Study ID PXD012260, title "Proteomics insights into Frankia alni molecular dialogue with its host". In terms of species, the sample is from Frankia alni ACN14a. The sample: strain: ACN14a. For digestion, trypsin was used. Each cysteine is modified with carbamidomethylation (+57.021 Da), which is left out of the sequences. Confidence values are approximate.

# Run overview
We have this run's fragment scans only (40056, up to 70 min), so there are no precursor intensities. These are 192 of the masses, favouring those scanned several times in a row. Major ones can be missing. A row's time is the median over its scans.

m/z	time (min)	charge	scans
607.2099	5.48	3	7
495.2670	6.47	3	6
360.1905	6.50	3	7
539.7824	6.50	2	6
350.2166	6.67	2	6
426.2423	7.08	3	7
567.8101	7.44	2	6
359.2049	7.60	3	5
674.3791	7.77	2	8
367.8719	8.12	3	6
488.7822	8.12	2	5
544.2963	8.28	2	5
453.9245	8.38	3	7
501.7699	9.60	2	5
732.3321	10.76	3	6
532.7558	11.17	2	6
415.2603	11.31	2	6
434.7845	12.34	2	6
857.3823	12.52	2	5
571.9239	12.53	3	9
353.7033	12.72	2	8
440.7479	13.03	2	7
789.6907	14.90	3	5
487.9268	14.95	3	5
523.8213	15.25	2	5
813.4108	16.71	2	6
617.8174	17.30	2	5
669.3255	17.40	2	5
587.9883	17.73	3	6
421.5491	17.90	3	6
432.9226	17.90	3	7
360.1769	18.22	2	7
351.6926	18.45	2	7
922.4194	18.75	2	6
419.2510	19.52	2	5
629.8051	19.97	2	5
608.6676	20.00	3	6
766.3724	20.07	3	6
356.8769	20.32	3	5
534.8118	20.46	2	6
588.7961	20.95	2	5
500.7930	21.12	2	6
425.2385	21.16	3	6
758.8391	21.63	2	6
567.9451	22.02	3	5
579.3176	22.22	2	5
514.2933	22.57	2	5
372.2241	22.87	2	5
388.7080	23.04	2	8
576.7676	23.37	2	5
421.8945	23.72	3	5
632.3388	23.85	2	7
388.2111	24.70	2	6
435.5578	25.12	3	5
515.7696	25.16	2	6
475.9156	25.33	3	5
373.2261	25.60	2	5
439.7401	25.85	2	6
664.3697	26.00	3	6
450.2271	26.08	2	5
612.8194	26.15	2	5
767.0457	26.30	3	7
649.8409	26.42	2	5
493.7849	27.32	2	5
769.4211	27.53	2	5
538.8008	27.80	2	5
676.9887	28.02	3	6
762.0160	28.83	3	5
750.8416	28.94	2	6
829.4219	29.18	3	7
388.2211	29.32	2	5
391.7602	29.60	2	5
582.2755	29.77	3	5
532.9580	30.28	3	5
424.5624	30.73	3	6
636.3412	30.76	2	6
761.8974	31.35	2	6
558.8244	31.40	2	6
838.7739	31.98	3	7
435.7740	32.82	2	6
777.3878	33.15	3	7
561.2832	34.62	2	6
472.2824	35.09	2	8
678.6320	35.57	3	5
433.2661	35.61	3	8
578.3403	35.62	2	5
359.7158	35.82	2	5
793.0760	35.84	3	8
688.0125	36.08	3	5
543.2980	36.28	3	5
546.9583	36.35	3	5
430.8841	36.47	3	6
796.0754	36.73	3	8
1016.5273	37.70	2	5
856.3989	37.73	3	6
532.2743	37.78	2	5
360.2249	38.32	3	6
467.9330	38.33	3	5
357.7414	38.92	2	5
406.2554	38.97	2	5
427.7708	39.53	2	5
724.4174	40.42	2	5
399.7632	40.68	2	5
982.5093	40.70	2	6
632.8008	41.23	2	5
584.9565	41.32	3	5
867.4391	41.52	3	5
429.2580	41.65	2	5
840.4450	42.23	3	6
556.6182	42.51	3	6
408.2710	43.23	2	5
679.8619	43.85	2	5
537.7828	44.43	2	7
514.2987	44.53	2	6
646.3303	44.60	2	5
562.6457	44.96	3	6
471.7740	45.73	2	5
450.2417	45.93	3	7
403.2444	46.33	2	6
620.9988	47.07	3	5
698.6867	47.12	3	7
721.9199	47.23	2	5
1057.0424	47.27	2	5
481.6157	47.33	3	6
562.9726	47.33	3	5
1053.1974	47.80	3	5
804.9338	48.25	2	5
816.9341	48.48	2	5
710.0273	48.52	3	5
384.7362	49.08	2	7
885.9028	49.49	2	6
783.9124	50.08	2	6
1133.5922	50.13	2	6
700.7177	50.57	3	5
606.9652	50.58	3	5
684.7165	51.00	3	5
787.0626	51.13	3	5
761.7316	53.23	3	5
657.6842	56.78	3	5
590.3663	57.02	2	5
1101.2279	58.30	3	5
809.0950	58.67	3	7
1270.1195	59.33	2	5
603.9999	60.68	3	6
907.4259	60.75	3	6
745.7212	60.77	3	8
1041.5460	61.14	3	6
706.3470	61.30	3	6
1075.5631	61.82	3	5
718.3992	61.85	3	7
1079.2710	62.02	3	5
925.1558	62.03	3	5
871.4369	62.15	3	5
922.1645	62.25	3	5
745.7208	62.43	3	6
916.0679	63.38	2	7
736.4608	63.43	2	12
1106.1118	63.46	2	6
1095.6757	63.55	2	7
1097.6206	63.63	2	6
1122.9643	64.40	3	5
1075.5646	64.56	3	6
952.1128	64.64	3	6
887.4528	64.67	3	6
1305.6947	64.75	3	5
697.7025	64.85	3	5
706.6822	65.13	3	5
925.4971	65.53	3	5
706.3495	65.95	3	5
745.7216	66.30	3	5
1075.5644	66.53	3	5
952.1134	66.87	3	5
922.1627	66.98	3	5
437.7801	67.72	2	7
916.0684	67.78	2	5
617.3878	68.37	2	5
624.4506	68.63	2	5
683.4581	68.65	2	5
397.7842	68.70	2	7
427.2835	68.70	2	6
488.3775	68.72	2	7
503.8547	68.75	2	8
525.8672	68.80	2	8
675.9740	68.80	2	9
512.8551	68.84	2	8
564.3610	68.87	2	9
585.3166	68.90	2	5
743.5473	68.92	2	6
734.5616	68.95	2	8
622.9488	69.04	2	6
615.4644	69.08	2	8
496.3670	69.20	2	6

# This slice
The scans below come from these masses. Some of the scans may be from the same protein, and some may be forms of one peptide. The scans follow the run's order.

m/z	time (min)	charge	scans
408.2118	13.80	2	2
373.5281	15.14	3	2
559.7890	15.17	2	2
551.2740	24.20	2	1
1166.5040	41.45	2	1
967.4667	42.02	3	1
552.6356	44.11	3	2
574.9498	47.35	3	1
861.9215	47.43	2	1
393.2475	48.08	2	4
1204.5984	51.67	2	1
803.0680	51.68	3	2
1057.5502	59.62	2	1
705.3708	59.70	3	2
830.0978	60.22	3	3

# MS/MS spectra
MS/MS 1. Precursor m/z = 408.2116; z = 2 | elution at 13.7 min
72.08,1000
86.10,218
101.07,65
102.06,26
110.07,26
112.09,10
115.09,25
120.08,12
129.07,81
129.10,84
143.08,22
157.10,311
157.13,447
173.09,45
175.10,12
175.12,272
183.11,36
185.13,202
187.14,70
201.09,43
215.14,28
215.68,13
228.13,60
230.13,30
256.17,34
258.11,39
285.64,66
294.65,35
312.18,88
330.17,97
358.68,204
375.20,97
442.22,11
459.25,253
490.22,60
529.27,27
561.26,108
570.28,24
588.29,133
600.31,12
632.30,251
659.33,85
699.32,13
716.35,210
Rank 1: VGAEFHR, secure, 99%
From: Elongation factor G (fusA, Q0RRS4)
Fragment annotation: 175.12 y1, 312.18 y2, 459.25 y3, 588.29 y4, 294.65 y4++, 659.33 y5, 330.17 y5++, 716.35 y6, 358.68 y6++, 157.10 b2, 228.13 b3, 442.22 y3-NH3, 570.28 y4-H2O, 285.64 y4-H2O++, 699.32 y6-NH3, 129.10 a2, 101.07 int GA-CO, 129.07 int GA, 173.09 int AE-CO, 201.09 int AE, 258.11 int GAE, 72.08 imm(V), 102.06 imm(E), 110.07 imm(H), 112.09 imm(R-NH3), 120.08 imm(F)

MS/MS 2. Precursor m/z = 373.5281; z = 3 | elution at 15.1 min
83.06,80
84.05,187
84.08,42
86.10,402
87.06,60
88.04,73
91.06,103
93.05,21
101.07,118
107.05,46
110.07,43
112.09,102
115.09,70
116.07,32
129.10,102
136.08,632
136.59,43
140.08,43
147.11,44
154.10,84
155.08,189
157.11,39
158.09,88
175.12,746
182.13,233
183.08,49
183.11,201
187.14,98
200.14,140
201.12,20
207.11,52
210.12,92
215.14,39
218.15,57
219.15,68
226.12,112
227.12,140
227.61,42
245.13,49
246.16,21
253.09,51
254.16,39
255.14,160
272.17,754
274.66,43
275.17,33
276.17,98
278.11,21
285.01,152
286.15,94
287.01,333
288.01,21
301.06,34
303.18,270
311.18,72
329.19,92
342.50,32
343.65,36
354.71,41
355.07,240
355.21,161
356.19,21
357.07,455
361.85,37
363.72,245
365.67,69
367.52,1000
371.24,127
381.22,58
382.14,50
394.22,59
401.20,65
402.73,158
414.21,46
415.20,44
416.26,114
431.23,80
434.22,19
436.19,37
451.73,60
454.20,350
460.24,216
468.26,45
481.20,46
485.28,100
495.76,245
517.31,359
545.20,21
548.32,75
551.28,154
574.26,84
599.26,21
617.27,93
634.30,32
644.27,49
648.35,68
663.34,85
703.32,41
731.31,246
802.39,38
Rank 1: QADRYNVPR, secure, 99%
From: Elongation factor G (fusA, Q0RRS4)
Fragment annotation: 175.12 y1, 272.17 y2, 136.59 y2++, 371.24 y3, 485.28 y4, 648.35 y5, 402.73 y6++, 460.24 y7++, 495.76 y8++, 634.30 b5, 157.11 y1-H2O, 158.09 y1-NH3, 254.16 y2-H2O, 255.14 y2-NH3, 468.26 y4-NH3, 394.22 y6-NH3++, 451.73 y7-NH3++, 183.08 b2-NH3, 454.20 b4-NH3, 227.61 b4-NH3++, 617.27 b5-NH3, 731.31 b6-NH3, 365.67 b6-H2O++, 415.20 b7-H2O++, 101.07 a1, 367.52 precursor-H2O+++, 278.11 int YN, 434.22 int RYN, 84.05 imm(Q-NH3), 87.06 imm(N), 88.04 imm(D), 112.09 imm(R-NH3), 136.08 imm(Y)

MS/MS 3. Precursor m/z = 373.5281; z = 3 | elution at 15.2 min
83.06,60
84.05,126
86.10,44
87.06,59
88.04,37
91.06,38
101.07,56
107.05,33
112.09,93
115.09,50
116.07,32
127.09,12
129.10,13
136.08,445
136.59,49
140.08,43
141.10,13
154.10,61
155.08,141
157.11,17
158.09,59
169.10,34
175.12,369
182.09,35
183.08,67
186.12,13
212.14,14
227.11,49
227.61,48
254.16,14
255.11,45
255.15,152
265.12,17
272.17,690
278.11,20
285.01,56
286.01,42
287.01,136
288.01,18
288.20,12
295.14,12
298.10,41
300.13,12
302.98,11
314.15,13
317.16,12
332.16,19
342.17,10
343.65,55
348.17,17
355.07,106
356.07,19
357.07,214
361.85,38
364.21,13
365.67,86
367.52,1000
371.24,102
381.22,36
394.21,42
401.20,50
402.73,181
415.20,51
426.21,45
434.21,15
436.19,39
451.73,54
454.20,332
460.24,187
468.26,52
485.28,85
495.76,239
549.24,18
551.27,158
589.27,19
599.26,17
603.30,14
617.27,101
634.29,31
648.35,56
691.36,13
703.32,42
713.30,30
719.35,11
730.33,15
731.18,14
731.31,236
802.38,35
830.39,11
Same precursor as scan 2 and at about the same time. The peaks in common include that scan's y2, y2++, y3, y4, y5, y6++, y7++ and y8++.
Rank 1: QADRYNVPR, secure, 99%
From: Elongation factor G (fusA, Q0RRS4)
Fragment annotation: 175.12 y1, 272.17 y2, 136.59 y2++, 371.24 y3, 186.12 y3++, 485.28 y4, 648.35 y5, 402.73 y6++, 460.24 y7++, 495.76 y8++, 634.29 b5, 157.11 y1-H2O, 158.09 y1-NH3, 254.16 y2-H2O, 255.15 y2-NH3, 468.26 y4-NH3, 394.21 y6-NH3++, 451.73 y7-NH3++, 182.09 b2-H2O, 183.08 b2-NH3, 298.10 b3-NH3, 454.20 b4-NH3, 227.11 b4-H2O++, 227.61 b4-NH3++, 617.27 b5-NH3, 730.33 b6-H2O, 731.31 b6-NH3, 365.67 b6-H2O++, 415.20 b7-H2O++, 101.07 a1, 367.52 precursor-H2O+++, 278.11 int YN, 434.21 int RYN, 549.24 int DRYN, 84.05 imm(Q-NH3), 87.06 imm(N), 88.04 imm(D), 112.09 imm(R-NH3), 136.08 imm(Y)

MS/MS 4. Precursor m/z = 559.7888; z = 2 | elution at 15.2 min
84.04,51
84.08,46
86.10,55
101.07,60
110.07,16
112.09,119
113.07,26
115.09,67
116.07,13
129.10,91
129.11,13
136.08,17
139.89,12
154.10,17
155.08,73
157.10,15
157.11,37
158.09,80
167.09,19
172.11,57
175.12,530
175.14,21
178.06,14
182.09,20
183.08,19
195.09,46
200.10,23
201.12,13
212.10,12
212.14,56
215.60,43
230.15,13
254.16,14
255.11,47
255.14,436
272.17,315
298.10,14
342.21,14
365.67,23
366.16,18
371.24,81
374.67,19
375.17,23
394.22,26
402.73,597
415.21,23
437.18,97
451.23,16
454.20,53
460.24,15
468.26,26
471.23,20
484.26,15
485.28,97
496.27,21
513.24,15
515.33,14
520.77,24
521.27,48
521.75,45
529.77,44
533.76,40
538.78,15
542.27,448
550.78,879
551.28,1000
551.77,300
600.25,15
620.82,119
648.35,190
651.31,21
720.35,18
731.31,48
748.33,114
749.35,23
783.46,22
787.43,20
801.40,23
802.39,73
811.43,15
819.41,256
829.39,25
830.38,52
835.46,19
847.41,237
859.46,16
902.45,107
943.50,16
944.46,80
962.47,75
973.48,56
The same neutral mass as scan 2, at another charge and at about the same time. The peaks in common include scan 2's y1, y2, y3, y4, y5, y6++ and y7++.
Rank 1: QADRYNVPR, secure, 99%
From: Elongation factor G (fusA, Q0RRS4)
Fragment annotation: 175.12 y1, 272.17 y2, 371.24 y3, 485.28 y4, 648.35 y5, 402.73 y6++, 460.24 y7++, 200.10 b2, 471.23 b4, 748.33 b6, 374.67 b6++, 847.41 b7, 944.46 b8, 157.11 y1-H2O, 158.09 y1-NH3, 254.16 y2-H2O, 255.14 y2-NH3, 468.26 y4-NH3, 394.22 y6-NH3++, 902.45 y7-NH3, 451.23 y7-H2O++, 973.48 y8-NH3, 182.09 b2-H2O, 183.08 b2-NH3, 298.10 b3-NH3, 454.20 b4-NH3, 731.31 b6-NH3, 365.67 b6-H2O++, 366.16 b6-NH3++, 829.39 b7-H2O, 830.38 b7-NH3, 415.21 b7-H2O++, 101.07 a1, 172.11 a2, 720.35 a6, 819.41 a7, 550.78 precursor-H2O++, 551.28 precursor-NH3++, 84.04 imm(Q-NH3), 112.09 imm(R-NH3), 129.11 imm(R), 136.08 imm(Y)

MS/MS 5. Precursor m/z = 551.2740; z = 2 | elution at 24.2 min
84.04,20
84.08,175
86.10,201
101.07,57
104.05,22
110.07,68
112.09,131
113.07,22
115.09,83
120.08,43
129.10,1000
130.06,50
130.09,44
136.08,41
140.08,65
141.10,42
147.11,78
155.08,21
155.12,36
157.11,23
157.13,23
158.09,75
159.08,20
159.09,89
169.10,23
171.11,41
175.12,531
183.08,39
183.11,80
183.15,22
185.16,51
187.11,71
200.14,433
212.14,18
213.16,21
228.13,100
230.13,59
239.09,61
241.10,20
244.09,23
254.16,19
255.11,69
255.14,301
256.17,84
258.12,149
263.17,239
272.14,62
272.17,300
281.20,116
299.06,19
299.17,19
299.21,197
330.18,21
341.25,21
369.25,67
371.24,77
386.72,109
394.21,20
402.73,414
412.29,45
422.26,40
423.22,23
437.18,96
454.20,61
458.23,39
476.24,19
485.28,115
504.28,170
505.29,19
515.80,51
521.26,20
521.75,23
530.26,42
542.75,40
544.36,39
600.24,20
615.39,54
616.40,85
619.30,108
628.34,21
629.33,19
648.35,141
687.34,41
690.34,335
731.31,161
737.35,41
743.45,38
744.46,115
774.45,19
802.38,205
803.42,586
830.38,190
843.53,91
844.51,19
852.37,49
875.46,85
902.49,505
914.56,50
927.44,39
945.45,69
Against scan 2, this peptide measures about 17.03 Da lighter. Recurring here: that scan's y1, y2, y3, y4, y5 and y6++.
Rank 1: [-17.0265]-QADRYNVPR, secure, 99%
From: Elongation factor G (fusA, Q0RRS4)
Fragment annotation: 175.12 y1, 272.17 y2, 371.24 y3, 485.28 y4, 648.35 y5, 402.73 y6++, 183.08 b2, 454.20 b4, 731.31 b6, 830.38 b7, 927.44 b8, 157.11 y1-H2O, 158.09 y1-NH3, 255.14 y2-NH3, 394.21 y6-NH3++, 437.18 b4-NH3, 600.24 b5-NH3, 84.04 a1, 155.08 a2, 802.38 a7, 101.07 imm(Q), 112.09 imm(R-NH3), 136.08 imm(Y)
Likely co-fragmented peptide: AKVLADTLDR [z=2] - 200.14 b2, 299.21 b3, 412.29 b4, 504.28 y4, 619.30 y5, 690.34 y6, 803.42 y7, 902.49 y8

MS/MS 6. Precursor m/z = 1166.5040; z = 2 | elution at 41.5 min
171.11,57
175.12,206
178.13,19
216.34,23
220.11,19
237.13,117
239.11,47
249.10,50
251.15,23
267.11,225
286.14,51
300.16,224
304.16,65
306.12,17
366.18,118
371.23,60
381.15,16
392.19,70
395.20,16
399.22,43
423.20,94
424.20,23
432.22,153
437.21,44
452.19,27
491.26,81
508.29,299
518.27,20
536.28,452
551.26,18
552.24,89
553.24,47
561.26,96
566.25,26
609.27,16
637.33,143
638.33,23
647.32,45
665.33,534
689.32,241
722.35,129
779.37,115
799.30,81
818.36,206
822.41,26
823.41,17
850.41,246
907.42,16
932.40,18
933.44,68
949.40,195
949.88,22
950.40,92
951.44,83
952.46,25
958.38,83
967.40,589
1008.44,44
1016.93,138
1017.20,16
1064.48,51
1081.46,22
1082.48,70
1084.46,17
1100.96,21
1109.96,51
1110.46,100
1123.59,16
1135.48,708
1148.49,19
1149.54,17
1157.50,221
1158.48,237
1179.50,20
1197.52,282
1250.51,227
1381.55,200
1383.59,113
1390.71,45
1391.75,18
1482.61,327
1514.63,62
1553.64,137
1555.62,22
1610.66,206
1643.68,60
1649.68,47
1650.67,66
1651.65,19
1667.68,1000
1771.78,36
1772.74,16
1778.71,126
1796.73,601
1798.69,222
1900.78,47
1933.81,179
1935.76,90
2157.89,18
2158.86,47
Rank 1: IGEVHEGGATMDWMEQEQER, secure, 99%
From: Elongation factor G (fusA, Q0RRS4)
Fragment annotation: 175.12 y1, 304.16 y2, 432.22 y3, 561.26 y4, 689.32 y5, 818.36 y6, 949.40 y7, 1135.48 y8, 1250.51 y9, 1381.55 y10, 1482.61 y11, 1553.64 y12, 1610.66 y13, 1667.68 y14, 1796.73 y15, 967.40 y16++, 1016.93 y17++, 1081.46 y18++, 1109.96 y19++, 171.11 b2, 300.16 b3, 399.22 b4, 536.28 b5, 665.33 b6, 722.35 b7, 779.37 b8, 850.41 b9, 1082.48 b11, 1197.52 b12, 1514.63 b14, 1643.68 b15, 1900.78 b17, 2157.89 b19, 1649.68 y14-H2O, 1778.71 y15-H2O, 958.38 y16-H2O++, 1100.96 y19-H2O++, 518.27 b5-H2O, 647.32 b6-H2O, 933.44 b10-H2O, 1064.48 b11-H2O, 371.23 a4, 508.29 a5, 637.33 a6, 822.41 a9, 1157.50 precursor-H2O++, 237.13 int VH, 239.11 int HE-CO, 249.10 int HE-H2O, 267.11 int HE, 286.14 int GEV, 366.18 int EVH, 381.15 int HEGG, 423.20 int GEVH, 1110.46 y19++ isotope, 1650.67 y14-H2O isotope

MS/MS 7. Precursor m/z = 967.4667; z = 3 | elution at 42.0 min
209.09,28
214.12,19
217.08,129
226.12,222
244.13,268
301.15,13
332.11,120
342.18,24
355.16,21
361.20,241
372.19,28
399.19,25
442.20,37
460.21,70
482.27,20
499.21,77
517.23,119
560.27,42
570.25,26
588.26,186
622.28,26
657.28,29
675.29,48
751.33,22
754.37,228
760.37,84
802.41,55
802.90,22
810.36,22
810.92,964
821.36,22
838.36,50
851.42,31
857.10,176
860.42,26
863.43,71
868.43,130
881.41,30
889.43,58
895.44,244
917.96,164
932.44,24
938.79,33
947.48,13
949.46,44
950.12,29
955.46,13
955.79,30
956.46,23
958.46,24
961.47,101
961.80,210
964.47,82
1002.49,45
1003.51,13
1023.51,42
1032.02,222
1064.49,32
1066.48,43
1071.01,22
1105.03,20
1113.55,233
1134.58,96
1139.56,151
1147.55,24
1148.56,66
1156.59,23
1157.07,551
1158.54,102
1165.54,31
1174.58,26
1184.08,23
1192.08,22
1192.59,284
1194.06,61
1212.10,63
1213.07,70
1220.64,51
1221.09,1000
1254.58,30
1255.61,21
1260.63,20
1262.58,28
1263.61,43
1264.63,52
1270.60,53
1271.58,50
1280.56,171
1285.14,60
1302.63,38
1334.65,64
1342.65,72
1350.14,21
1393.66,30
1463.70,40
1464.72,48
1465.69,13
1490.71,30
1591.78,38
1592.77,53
Rank 1: SEDKGASYEVVDIPRDHLEAAQEWR, secure, 99%
From: Elongation factor G (fusA, Q0RRS4)
Fragment annotation: 361.20 y2, 760.37 y6, 1002.49 y8, 1139.56 y9, 1254.58 y10, 754.37 y12++, 810.92 y13++, 868.43 y14++, 917.96 y15++, 1032.02 y17++, 1113.55 y18++, 1157.07 y19++, 1192.59 y20++, 1221.09 y21++, 1285.14 y22++, 857.10 y22+++, 1342.65 y23++, 895.44 y23+++, 217.08 b2, 332.11 b3, 460.21 b4, 517.23 b5, 588.26 b6, 675.29 b7, 838.36 b8, 1066.48 b10, 1165.54 b11, 1280.56 b12, 1393.66 b13, 1490.71 b14, 881.41 b16++, 1071.01 b19++, 1270.60 b23++, 802.41 y13-NH3++, 1023.51 y17-NH3++, 1105.03 y18-NH3++, 1148.56 y19-NH3++, 1184.08 y20-NH3++, 1212.10 y21-H2O++, 442.20 b4-H2O, 499.21 b5-H2O, 570.25 b6-H2O, 657.28 b7-H2O, 560.27 a6, 810.36 a8, 961.47 precursor-H2O+++, 961.80 precursor-NH3+++, 244.13 int DK, 301.15 int DKG, 372.19 int DKGA, 482.27 int DIPR
Likely co-fragmented peptide: NVQGAEAEGITPAEYVER [z=2] - 214.12 b2, 342.18 b3, 863.43 y7, 964.47 y8, 1134.58 y10, 1463.70 y13

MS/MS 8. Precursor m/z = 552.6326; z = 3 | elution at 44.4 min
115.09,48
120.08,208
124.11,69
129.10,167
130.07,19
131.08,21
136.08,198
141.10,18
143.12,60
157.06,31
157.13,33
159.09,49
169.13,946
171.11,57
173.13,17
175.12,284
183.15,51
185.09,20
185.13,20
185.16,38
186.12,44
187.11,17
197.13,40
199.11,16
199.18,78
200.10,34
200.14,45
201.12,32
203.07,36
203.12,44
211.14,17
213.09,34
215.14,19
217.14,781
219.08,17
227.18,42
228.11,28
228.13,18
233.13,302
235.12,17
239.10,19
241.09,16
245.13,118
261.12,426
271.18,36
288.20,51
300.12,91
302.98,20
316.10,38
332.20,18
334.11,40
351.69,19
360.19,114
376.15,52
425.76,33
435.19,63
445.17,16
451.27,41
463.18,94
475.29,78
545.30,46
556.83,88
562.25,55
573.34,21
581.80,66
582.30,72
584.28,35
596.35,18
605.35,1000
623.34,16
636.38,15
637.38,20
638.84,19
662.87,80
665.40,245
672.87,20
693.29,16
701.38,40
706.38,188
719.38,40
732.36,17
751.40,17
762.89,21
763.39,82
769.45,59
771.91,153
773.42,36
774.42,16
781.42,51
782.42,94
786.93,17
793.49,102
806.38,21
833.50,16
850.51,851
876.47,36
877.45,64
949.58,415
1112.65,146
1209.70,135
Rank 1: IMSDPYVGKLTYIR, secure, 99%
From: Elongation factor G (fusA, Q0RRS4)
Fragment annotation: 175.12 y1, 288.20 y2, 451.27 y3, 665.40 y5, 793.49 y6, 850.51 y7, 425.76 y7++, 949.58 y8, 475.29 y8++, 1112.65 y9, 556.83 y9++, 1209.70 y10, 605.35 y10++, 662.87 y11++, 706.38 y12++, 771.91 y13++, 245.13 b2, 271.18 y2-NH3, 596.35 y10-H2O++, 763.39 y13-NH3++, 217.14 a2, 185.09 int DP-CO, 186.12 int GK, 197.13 int LT-H2O, 203.07 int SD, 213.09 int DP, 215.14 int LT, 219.08 int MS, 233.13 int PY-CO, 261.12 int PY, 300.12 int SDP, 316.10 int MSD-H2O, 334.11 int MSD, 360.19 int PYV, 376.15 int DPY, 463.18 int SDPY, 136.08 imm(Y)

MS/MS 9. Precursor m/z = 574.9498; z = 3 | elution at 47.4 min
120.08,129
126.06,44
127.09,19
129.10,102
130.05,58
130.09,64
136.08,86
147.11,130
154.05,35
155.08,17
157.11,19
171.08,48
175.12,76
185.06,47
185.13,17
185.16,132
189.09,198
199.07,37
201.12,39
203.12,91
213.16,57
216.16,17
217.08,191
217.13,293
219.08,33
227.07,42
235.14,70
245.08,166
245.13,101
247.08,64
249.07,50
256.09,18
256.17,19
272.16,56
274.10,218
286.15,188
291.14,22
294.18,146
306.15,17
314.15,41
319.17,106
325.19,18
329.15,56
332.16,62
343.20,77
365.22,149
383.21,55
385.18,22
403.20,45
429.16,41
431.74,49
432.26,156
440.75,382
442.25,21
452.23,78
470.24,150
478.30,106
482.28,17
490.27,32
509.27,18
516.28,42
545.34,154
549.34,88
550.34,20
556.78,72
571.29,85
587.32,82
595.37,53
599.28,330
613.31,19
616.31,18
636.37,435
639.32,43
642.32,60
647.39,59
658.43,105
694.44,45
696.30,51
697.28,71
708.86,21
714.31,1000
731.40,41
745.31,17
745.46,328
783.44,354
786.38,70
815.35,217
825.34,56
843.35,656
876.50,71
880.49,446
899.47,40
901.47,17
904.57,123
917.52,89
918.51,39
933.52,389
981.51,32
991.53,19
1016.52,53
Rank 1: REPSEDEPFSALAFK, secure, 99%
From: Elongation factor G (fusA, Q0RRS4)
Fragment annotation: 147.11 y1, 294.18 y2, 365.22 y3, 478.30 y4, 549.34 y5, 636.37 y6, 783.44 y7, 880.49 y8, 440.75 y8++, 286.15 b2, 470.24 b4, 599.28 b5, 714.31 b6, 843.35 b7, 129.10 y1-H2O, 130.09 y1-NH3, 431.74 y8-H2O++, 991.53 y9-H2O, 452.23 b4-H2O, 291.14 b5-H2O++, 696.30 b6-H2O, 697.28 b6-NH3, 825.34 b7-H2O, 571.29 a5, 815.35 a7, 185.13 int AL, 189.09 int SE-CO, 199.07 int SE-H2O, 217.08 int SE, 217.13 int PF-CO, 227.07 int ED-H2O, 245.08 int ED, 245.13 int PF, 256.17 int ALA, 272.16 int SAL, 306.15 int FSA, 314.15 int PFS-H2O, 332.16 int PFS, 343.20 int SALA, 403.20 int PFSA, 429.16 int PSED, 516.28 int PFSAL, 587.32 int PFSALA, 120.08 imm(F)

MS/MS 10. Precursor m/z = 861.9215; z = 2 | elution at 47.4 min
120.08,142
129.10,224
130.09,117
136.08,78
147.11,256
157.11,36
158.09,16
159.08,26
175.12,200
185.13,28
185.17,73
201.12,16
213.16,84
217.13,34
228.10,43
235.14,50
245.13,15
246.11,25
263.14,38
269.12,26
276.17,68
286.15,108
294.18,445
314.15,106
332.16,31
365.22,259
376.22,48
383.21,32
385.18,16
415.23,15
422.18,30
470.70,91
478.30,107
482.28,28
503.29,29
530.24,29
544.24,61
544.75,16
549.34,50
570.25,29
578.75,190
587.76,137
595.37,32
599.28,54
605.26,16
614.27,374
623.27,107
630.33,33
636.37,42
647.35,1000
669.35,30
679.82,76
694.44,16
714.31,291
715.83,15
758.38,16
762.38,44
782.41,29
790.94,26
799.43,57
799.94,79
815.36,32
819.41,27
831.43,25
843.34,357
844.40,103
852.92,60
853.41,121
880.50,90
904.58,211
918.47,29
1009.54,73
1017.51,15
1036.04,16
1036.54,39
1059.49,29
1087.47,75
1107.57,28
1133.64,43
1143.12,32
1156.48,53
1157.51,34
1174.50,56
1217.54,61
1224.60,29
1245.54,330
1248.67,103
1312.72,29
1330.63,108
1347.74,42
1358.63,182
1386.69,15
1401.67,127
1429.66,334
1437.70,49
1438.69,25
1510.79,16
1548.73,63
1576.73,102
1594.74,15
The same neutral mass as scan 9, in a different charge state and at about the same time. Recurring here: that scan's b6, y1, y2, y3, y4, y5, y6 and y8.
Rank 1: REPSEDEPFSALAFK, secure, 99%
From: Elongation factor G (fusA, Q0RRS4)
Fragment annotation: 147.11 y1, 294.18 y2, 365.22 y3, 478.30 y4, 549.34 y5, 636.37 y6, 880.50 y8, 1009.54 y9, 1437.70 y13, 286.15 b2, 599.28 b5, 714.31 b6, 422.18 b7++, 470.70 b8++, 1087.47 b9, 544.24 b9++, 1174.50 b10, 587.76 b10++, 1245.54 b11, 623.27 b11++, 1358.63 b12, 679.82 b12++, 1429.66 b13, 1576.73 b14, 129.10 y1-H2O, 130.09 y1-NH3, 276.17 y2-H2O, 383.21 y7-H2O++, 1548.73 y14-H2O, 269.12 b2-NH3, 1156.48 b10-H2O, 578.75 b10-H2O++, 614.27 b11-H2O++, 1217.54 a11, 1330.63 a12, 1401.67 a13, 852.92 precursor-H2O++, 853.41 precursor-NH3++, 159.08 int SA, 185.13 int AL, 217.13 int PF-CO, 245.13 int PF, 120.08 imm(F)

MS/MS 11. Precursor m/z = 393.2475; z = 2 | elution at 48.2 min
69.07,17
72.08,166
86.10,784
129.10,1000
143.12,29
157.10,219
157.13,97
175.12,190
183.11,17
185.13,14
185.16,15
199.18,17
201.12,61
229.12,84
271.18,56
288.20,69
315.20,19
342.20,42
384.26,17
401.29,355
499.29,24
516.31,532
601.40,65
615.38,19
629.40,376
Rank 1: GVIDLIR, secure, 99%
From: Elongation factor G (fusA, Q0RRS4)
Fragment annotation: 175.12 y1, 288.20 y2, 401.29 y3, 516.31 y4, 629.40 y5, 315.20 y5++, 157.10 b2, 271.18 y2-NH3, 499.29 y4-NH3, 129.10 a2, 201.12 int ID-CO, 229.12 int ID, 342.20 int IDL, 72.08 imm(V), 86.10 imm(L/I)

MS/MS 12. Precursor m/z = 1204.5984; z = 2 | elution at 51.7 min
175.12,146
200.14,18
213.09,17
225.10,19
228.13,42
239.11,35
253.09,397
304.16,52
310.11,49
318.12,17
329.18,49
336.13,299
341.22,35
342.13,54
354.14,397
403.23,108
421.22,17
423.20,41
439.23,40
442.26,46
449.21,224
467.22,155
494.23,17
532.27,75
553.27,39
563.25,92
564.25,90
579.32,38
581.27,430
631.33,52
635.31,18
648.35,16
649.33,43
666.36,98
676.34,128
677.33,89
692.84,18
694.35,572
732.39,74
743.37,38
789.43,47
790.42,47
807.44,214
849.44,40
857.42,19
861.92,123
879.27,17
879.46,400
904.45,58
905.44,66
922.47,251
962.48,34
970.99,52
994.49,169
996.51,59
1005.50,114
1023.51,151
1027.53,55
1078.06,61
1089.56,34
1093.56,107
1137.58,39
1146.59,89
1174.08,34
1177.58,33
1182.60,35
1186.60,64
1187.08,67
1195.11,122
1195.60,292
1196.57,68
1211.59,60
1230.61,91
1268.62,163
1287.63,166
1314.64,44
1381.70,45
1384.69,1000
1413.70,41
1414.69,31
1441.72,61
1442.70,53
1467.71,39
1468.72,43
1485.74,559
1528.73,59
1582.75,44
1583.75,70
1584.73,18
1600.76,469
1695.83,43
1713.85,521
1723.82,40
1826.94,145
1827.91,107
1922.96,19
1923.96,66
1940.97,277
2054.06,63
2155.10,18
Rank 1: DHTINIIDTPGHVDFTVEVER at M+1, secure, 99%
From: Elongation factor G (fusA, Q0RRS4)
Fragment annotation: 175.12 y1, 304.16 y2, 403.23 y3, 532.27 y4, 631.33 y5, 732.39 y6, 879.46 y7, 994.49 y8, 1093.56 y9, 1230.61 y10, 1287.63 y11, 1384.69 y12, 692.84 y12++, 1485.74 y13, 743.37 y13++, 1600.76 y14, 1713.85 y15, 857.42 y15++, 1826.94 y16, 1940.97 y17, 970.99 y17++, 2054.06 y18, 1027.53 y18++, 2155.10 y19, 1078.06 y19++, 1146.59 y20++, 253.09 b2, 354.14 b3, 467.22 b4, 581.27 b5, 694.35 b6, 807.44 b7, 922.47 b8, 1023.51 b9, 1177.58 b11, 1314.64 b12, 1413.70 b13, 1528.73 b14, 635.31 y11-H2O++, 1467.71 y13-H2O, 1468.72 y13-NH3, 1582.75 y14-H2O, 1583.75 y14-NH3, 1695.83 y15-H2O, 1922.96 y17-H2O, 1923.96 y17-NH3, 962.48 y17-NH3++, 1137.58 y20-H2O++, 336.13 b3-H2O, 449.21 b4-H2O, 563.25 b5-H2O, 564.25 b5-NH3, 676.34 b6-H2O, 677.33 b6-NH3, 789.43 b7-H2O, 790.42 b7-NH3, 904.45 b8-H2O, 905.44 b8-NH3, 1005.50 b9-H2O, 225.10 a2, 439.23 a4, 553.27 a5, 666.36 a6, 1195.11 precursor-H2O++, 1195.60 precursor-NH3++, 200.14 int IN-CO, 228.13 int IN, 239.11 int HT, 329.18 int TIN, 341.22 int INI, 442.26 int TINI

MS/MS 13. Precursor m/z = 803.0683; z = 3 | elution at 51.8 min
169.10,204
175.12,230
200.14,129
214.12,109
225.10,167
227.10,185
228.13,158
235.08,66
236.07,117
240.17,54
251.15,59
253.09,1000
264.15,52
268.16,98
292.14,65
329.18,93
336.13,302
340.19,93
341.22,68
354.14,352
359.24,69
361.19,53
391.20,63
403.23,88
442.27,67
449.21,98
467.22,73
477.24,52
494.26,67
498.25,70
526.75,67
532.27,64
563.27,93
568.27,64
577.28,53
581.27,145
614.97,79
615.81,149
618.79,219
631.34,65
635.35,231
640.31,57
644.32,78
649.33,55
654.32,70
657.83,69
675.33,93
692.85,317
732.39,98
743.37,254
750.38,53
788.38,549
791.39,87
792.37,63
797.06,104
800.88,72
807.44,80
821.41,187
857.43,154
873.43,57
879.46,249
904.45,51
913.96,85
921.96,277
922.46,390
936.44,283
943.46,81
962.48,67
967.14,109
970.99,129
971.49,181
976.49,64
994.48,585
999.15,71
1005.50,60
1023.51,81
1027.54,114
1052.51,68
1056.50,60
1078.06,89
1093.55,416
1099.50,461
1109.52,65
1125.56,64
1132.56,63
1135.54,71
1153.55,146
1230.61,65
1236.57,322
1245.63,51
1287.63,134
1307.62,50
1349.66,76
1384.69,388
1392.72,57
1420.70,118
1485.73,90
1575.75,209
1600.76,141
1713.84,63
Rank 1: DHTINIIDTPGHVDFTVEVER, secure, 99%
From: Elongation factor G (fusA, Q0RRS4)
Fragment annotation: 175.12 y1, 403.23 y3, 532.27 y4, 631.34 y5, 732.39 y6, 879.46 y7, 994.48 y8, 1093.55 y9, 1230.61 y10, 615.81 y10++, 1287.63 y11, 644.32 y11++, 1384.69 y12, 692.85 y12++, 1485.73 y13, 743.37 y13++, 1600.76 y14, 800.88 y14++, 1713.84 y15, 857.43 y15++, 970.99 y17++, 1027.54 y18++, 1078.06 y19++, 253.09 b2, 354.14 b3, 467.22 b4, 581.27 b5, 807.44 b7, 922.46 b8, 1023.51 b9, 657.83 b12++, 792.37 y14-NH3++, 962.48 y17-NH3++, 235.08 b2-H2O, 336.13 b3-H2O, 904.45 b8-H2O, 1005.50 b9-H2O, 225.10 a2, 797.06 precursor-H2O+++, 200.14 int IN-CO, 228.13 int IN, 292.14 int PGH, 329.18 int TIN, 341.22 int INI, 442.27 int TINI, 971.49 y17++ isotope

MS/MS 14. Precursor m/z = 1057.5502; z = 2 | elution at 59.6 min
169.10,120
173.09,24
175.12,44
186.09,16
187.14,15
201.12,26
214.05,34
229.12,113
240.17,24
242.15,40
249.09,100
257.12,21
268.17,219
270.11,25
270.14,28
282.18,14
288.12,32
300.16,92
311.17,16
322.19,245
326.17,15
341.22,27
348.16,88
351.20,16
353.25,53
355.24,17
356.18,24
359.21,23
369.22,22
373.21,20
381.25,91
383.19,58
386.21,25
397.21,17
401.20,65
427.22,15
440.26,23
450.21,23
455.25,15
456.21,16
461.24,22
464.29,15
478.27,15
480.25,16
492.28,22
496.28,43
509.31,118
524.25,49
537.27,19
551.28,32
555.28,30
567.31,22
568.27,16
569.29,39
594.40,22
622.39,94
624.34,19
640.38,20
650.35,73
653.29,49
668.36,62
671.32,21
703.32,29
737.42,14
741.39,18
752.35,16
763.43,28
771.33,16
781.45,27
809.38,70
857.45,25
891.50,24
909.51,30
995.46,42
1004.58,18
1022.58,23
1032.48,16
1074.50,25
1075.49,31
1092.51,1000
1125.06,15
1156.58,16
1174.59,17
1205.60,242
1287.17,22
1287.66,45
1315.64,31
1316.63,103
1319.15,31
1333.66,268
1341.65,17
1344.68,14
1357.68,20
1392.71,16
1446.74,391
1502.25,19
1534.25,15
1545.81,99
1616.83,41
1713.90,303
Rank 1: LDATPAVIQLPWGVESDFR, secure, 99%
From: Elongation factor G (fusA, Q0RRS4)
Fragment annotation: 175.12 y1, 322.19 y2, 524.25 y4, 653.29 y5, 809.38 y7, 995.46 y8, 1092.51 y9, 1205.60 y10, 1333.66 y11, 1446.74 y12, 1545.81 y13, 1616.83 y14, 1713.90 y15, 857.45 y15++, 229.12 b2, 300.16 b3, 401.20 b4, 569.29 b6, 668.36 b7, 781.45 b8, 909.51 b9, 1022.58 b10, 1074.50 y9-H2O, 1075.49 y9-NH3, 1315.64 y11-H2O, 1316.63 y11-NH3, 383.19 b4-H2O, 480.25 b5-H2O, 551.28 b6-H2O, 650.35 b7-H2O, 763.43 b8-H2O, 891.50 b9-H2O, 1004.58 b10-H2O, 201.12 a2, 373.21 a4, 169.10 int PA, 173.09 int AT, 242.15 int IQ, 268.17 int PAV, 270.11 int DAT-H2O, 270.14 int ATP, 288.12 int DAT, 341.22 int VIQ, 381.25 int PAVI, 509.31 int PAVIQ, 622.39 int PAVIQL

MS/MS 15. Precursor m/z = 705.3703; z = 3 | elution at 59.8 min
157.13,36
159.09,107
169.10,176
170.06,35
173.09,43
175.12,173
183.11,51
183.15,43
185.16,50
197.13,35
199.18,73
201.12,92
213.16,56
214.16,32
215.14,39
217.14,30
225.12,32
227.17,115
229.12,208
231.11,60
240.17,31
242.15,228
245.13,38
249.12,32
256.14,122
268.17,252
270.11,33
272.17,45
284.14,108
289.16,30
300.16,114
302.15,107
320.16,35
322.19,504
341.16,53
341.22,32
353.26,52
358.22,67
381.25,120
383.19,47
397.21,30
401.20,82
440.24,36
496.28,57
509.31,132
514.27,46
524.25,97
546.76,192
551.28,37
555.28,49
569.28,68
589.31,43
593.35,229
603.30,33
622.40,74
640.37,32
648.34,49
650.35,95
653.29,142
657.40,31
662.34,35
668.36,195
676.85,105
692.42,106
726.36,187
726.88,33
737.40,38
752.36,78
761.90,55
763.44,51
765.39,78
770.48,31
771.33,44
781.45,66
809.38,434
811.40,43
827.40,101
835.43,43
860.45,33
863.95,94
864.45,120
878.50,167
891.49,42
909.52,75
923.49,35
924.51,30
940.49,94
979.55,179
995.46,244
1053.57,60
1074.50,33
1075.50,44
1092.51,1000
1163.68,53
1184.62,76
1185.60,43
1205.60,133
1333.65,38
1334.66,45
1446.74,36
Same neutral mass as scan 14, at another charge and at about the same time. Shared peaks include scan 14's y4, y5, y7, y8, y9, y10, y11 and y12.
Rank 1: LDATPAVIQLPWGVESDFR, secure, 99%
From: Elongation factor G (fusA, Q0RRS4)
Fragment annotation: 175.12 y1, 322.19 y2, 524.25 y4, 653.29 y5, 752.36 y6, 809.38 y7, 995.46 y8, 1092.51 y9, 546.76 y9++, 1205.60 y10, 603.30 y10++, 1333.65 y11, 1446.74 y12, 229.12 b2, 300.16 b3, 401.20 b4, 668.36 b7, 781.45 b8, 1074.50 y9-H2O, 383.19 b4-H2O, 551.28 b6-H2O, 650.35 b7-H2O, 763.44 b8-H2O, 891.49 b9-H2O, 201.12 a2, 640.37 a7, 169.10 int PA, 173.09 int AT, 185.16 int VI-CO, 213.16 int VI, 214.16 int IQ-CO, 242.15 int IQ, 256.14 int PW-CO, 268.17 int PAV, 284.14 int PW, 341.16 int PWG, 341.22 int VIQ, 381.25 int PAVI, 509.31 int PAVIQ, 622.40 int PAVIQL, 159.09 imm(W), 1075.50 y9-H2O isotope, 1334.66 y11 isotope

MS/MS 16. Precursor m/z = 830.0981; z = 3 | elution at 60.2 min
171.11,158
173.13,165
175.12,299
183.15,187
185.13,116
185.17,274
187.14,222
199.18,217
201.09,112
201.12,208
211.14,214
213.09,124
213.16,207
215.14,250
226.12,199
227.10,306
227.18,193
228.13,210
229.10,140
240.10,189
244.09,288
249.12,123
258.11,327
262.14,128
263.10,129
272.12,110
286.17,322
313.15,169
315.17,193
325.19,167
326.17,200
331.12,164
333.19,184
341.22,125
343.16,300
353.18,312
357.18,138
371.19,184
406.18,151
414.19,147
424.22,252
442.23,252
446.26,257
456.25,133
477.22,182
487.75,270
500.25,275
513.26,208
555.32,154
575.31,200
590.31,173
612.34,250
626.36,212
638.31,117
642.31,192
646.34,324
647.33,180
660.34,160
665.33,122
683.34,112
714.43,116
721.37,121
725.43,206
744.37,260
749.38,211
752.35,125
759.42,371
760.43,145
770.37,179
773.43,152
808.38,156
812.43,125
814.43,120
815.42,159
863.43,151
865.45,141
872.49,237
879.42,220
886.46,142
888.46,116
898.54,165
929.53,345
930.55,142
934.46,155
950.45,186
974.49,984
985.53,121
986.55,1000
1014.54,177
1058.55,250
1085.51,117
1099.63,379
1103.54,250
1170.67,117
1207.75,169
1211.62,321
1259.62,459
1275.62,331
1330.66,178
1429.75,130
Rank 1: VLDGAVAVFDAVAGVEPQSETVWK at M+1, secure, 99%
From: Elongation factor G (fusA, Q0RRS4)
Fragment annotation: 333.19 y2, 749.38 y6, 974.49 y8, 487.75 y8++, 1103.54 y9, 1259.62 y11, 1330.66 y12, 1429.75 y13, 213.16 b2, 456.25 b5, 555.32 b6, 626.36 b7, 725.43 b8, 872.49 b9, 1058.55 b11, 185.17 a2, 228.13 int GAV, 244.09 int DGA, 313.15 int PQS, 326.17 int VEP, 341.22 int AVAV, 343.16 int DGAV, 357.18 int LDGA, 642.31 int PQSETV
Likely co-fragmented peptide: EQIASTASISAGDSAIGGLIAEALDK [z=3] - 258.11 b2, 262.14 y2, 371.19 b3, 442.23 b4, 446.26 y4, 575.31 y5, 646.34 y6, 929.53 y9, 986.55 y10, 1099.63 y11, 1170.67 y12

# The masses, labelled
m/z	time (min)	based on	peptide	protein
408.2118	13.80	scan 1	VGAEFHR	fusA
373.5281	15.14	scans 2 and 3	QADRYNVPR	fusA
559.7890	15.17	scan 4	QADRYNVPR	fusA
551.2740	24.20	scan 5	[-17.0265]-QADRYNVPR	fusA
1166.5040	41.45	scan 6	IGEVHEGGATMDWMEQEQER	fusA
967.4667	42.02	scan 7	SEDKGASYEVVDIPRDHLEAAQEWR	fusA
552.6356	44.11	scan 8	IMSDPYVGKLTYIR	fusA
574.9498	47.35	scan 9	REPSEDEPFSALAFK	fusA
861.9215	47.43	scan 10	REPSEDEPFSALAFK	fusA
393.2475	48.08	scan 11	GVIDLIR	fusA
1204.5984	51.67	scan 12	DHTINIIDTPGHVDFTVEVER at M+1	fusA
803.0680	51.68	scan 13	DHTINIIDTPGHVDFTVEVER	fusA
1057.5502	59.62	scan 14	LDATPAVIQLPWGVESDFR	fusA
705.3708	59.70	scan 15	LDATPAVIQLPWGVESDFR	fusA
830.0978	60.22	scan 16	VLDGAVAVFDAVAGVEPQSETVWK at M+1	fusA

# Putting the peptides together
- Scans 1, 2, 3, 4, 5, 6, 7, 8, 9, 10, 11, 12, 13, 14, 15 and 16: 10 peptides of Elongation factor G (fusA, Q0RRS4). These scans cover residues 42-61, 76-96, 100-132, 142-148, 157-182, 190-214 and 304-332 of its 698 residues.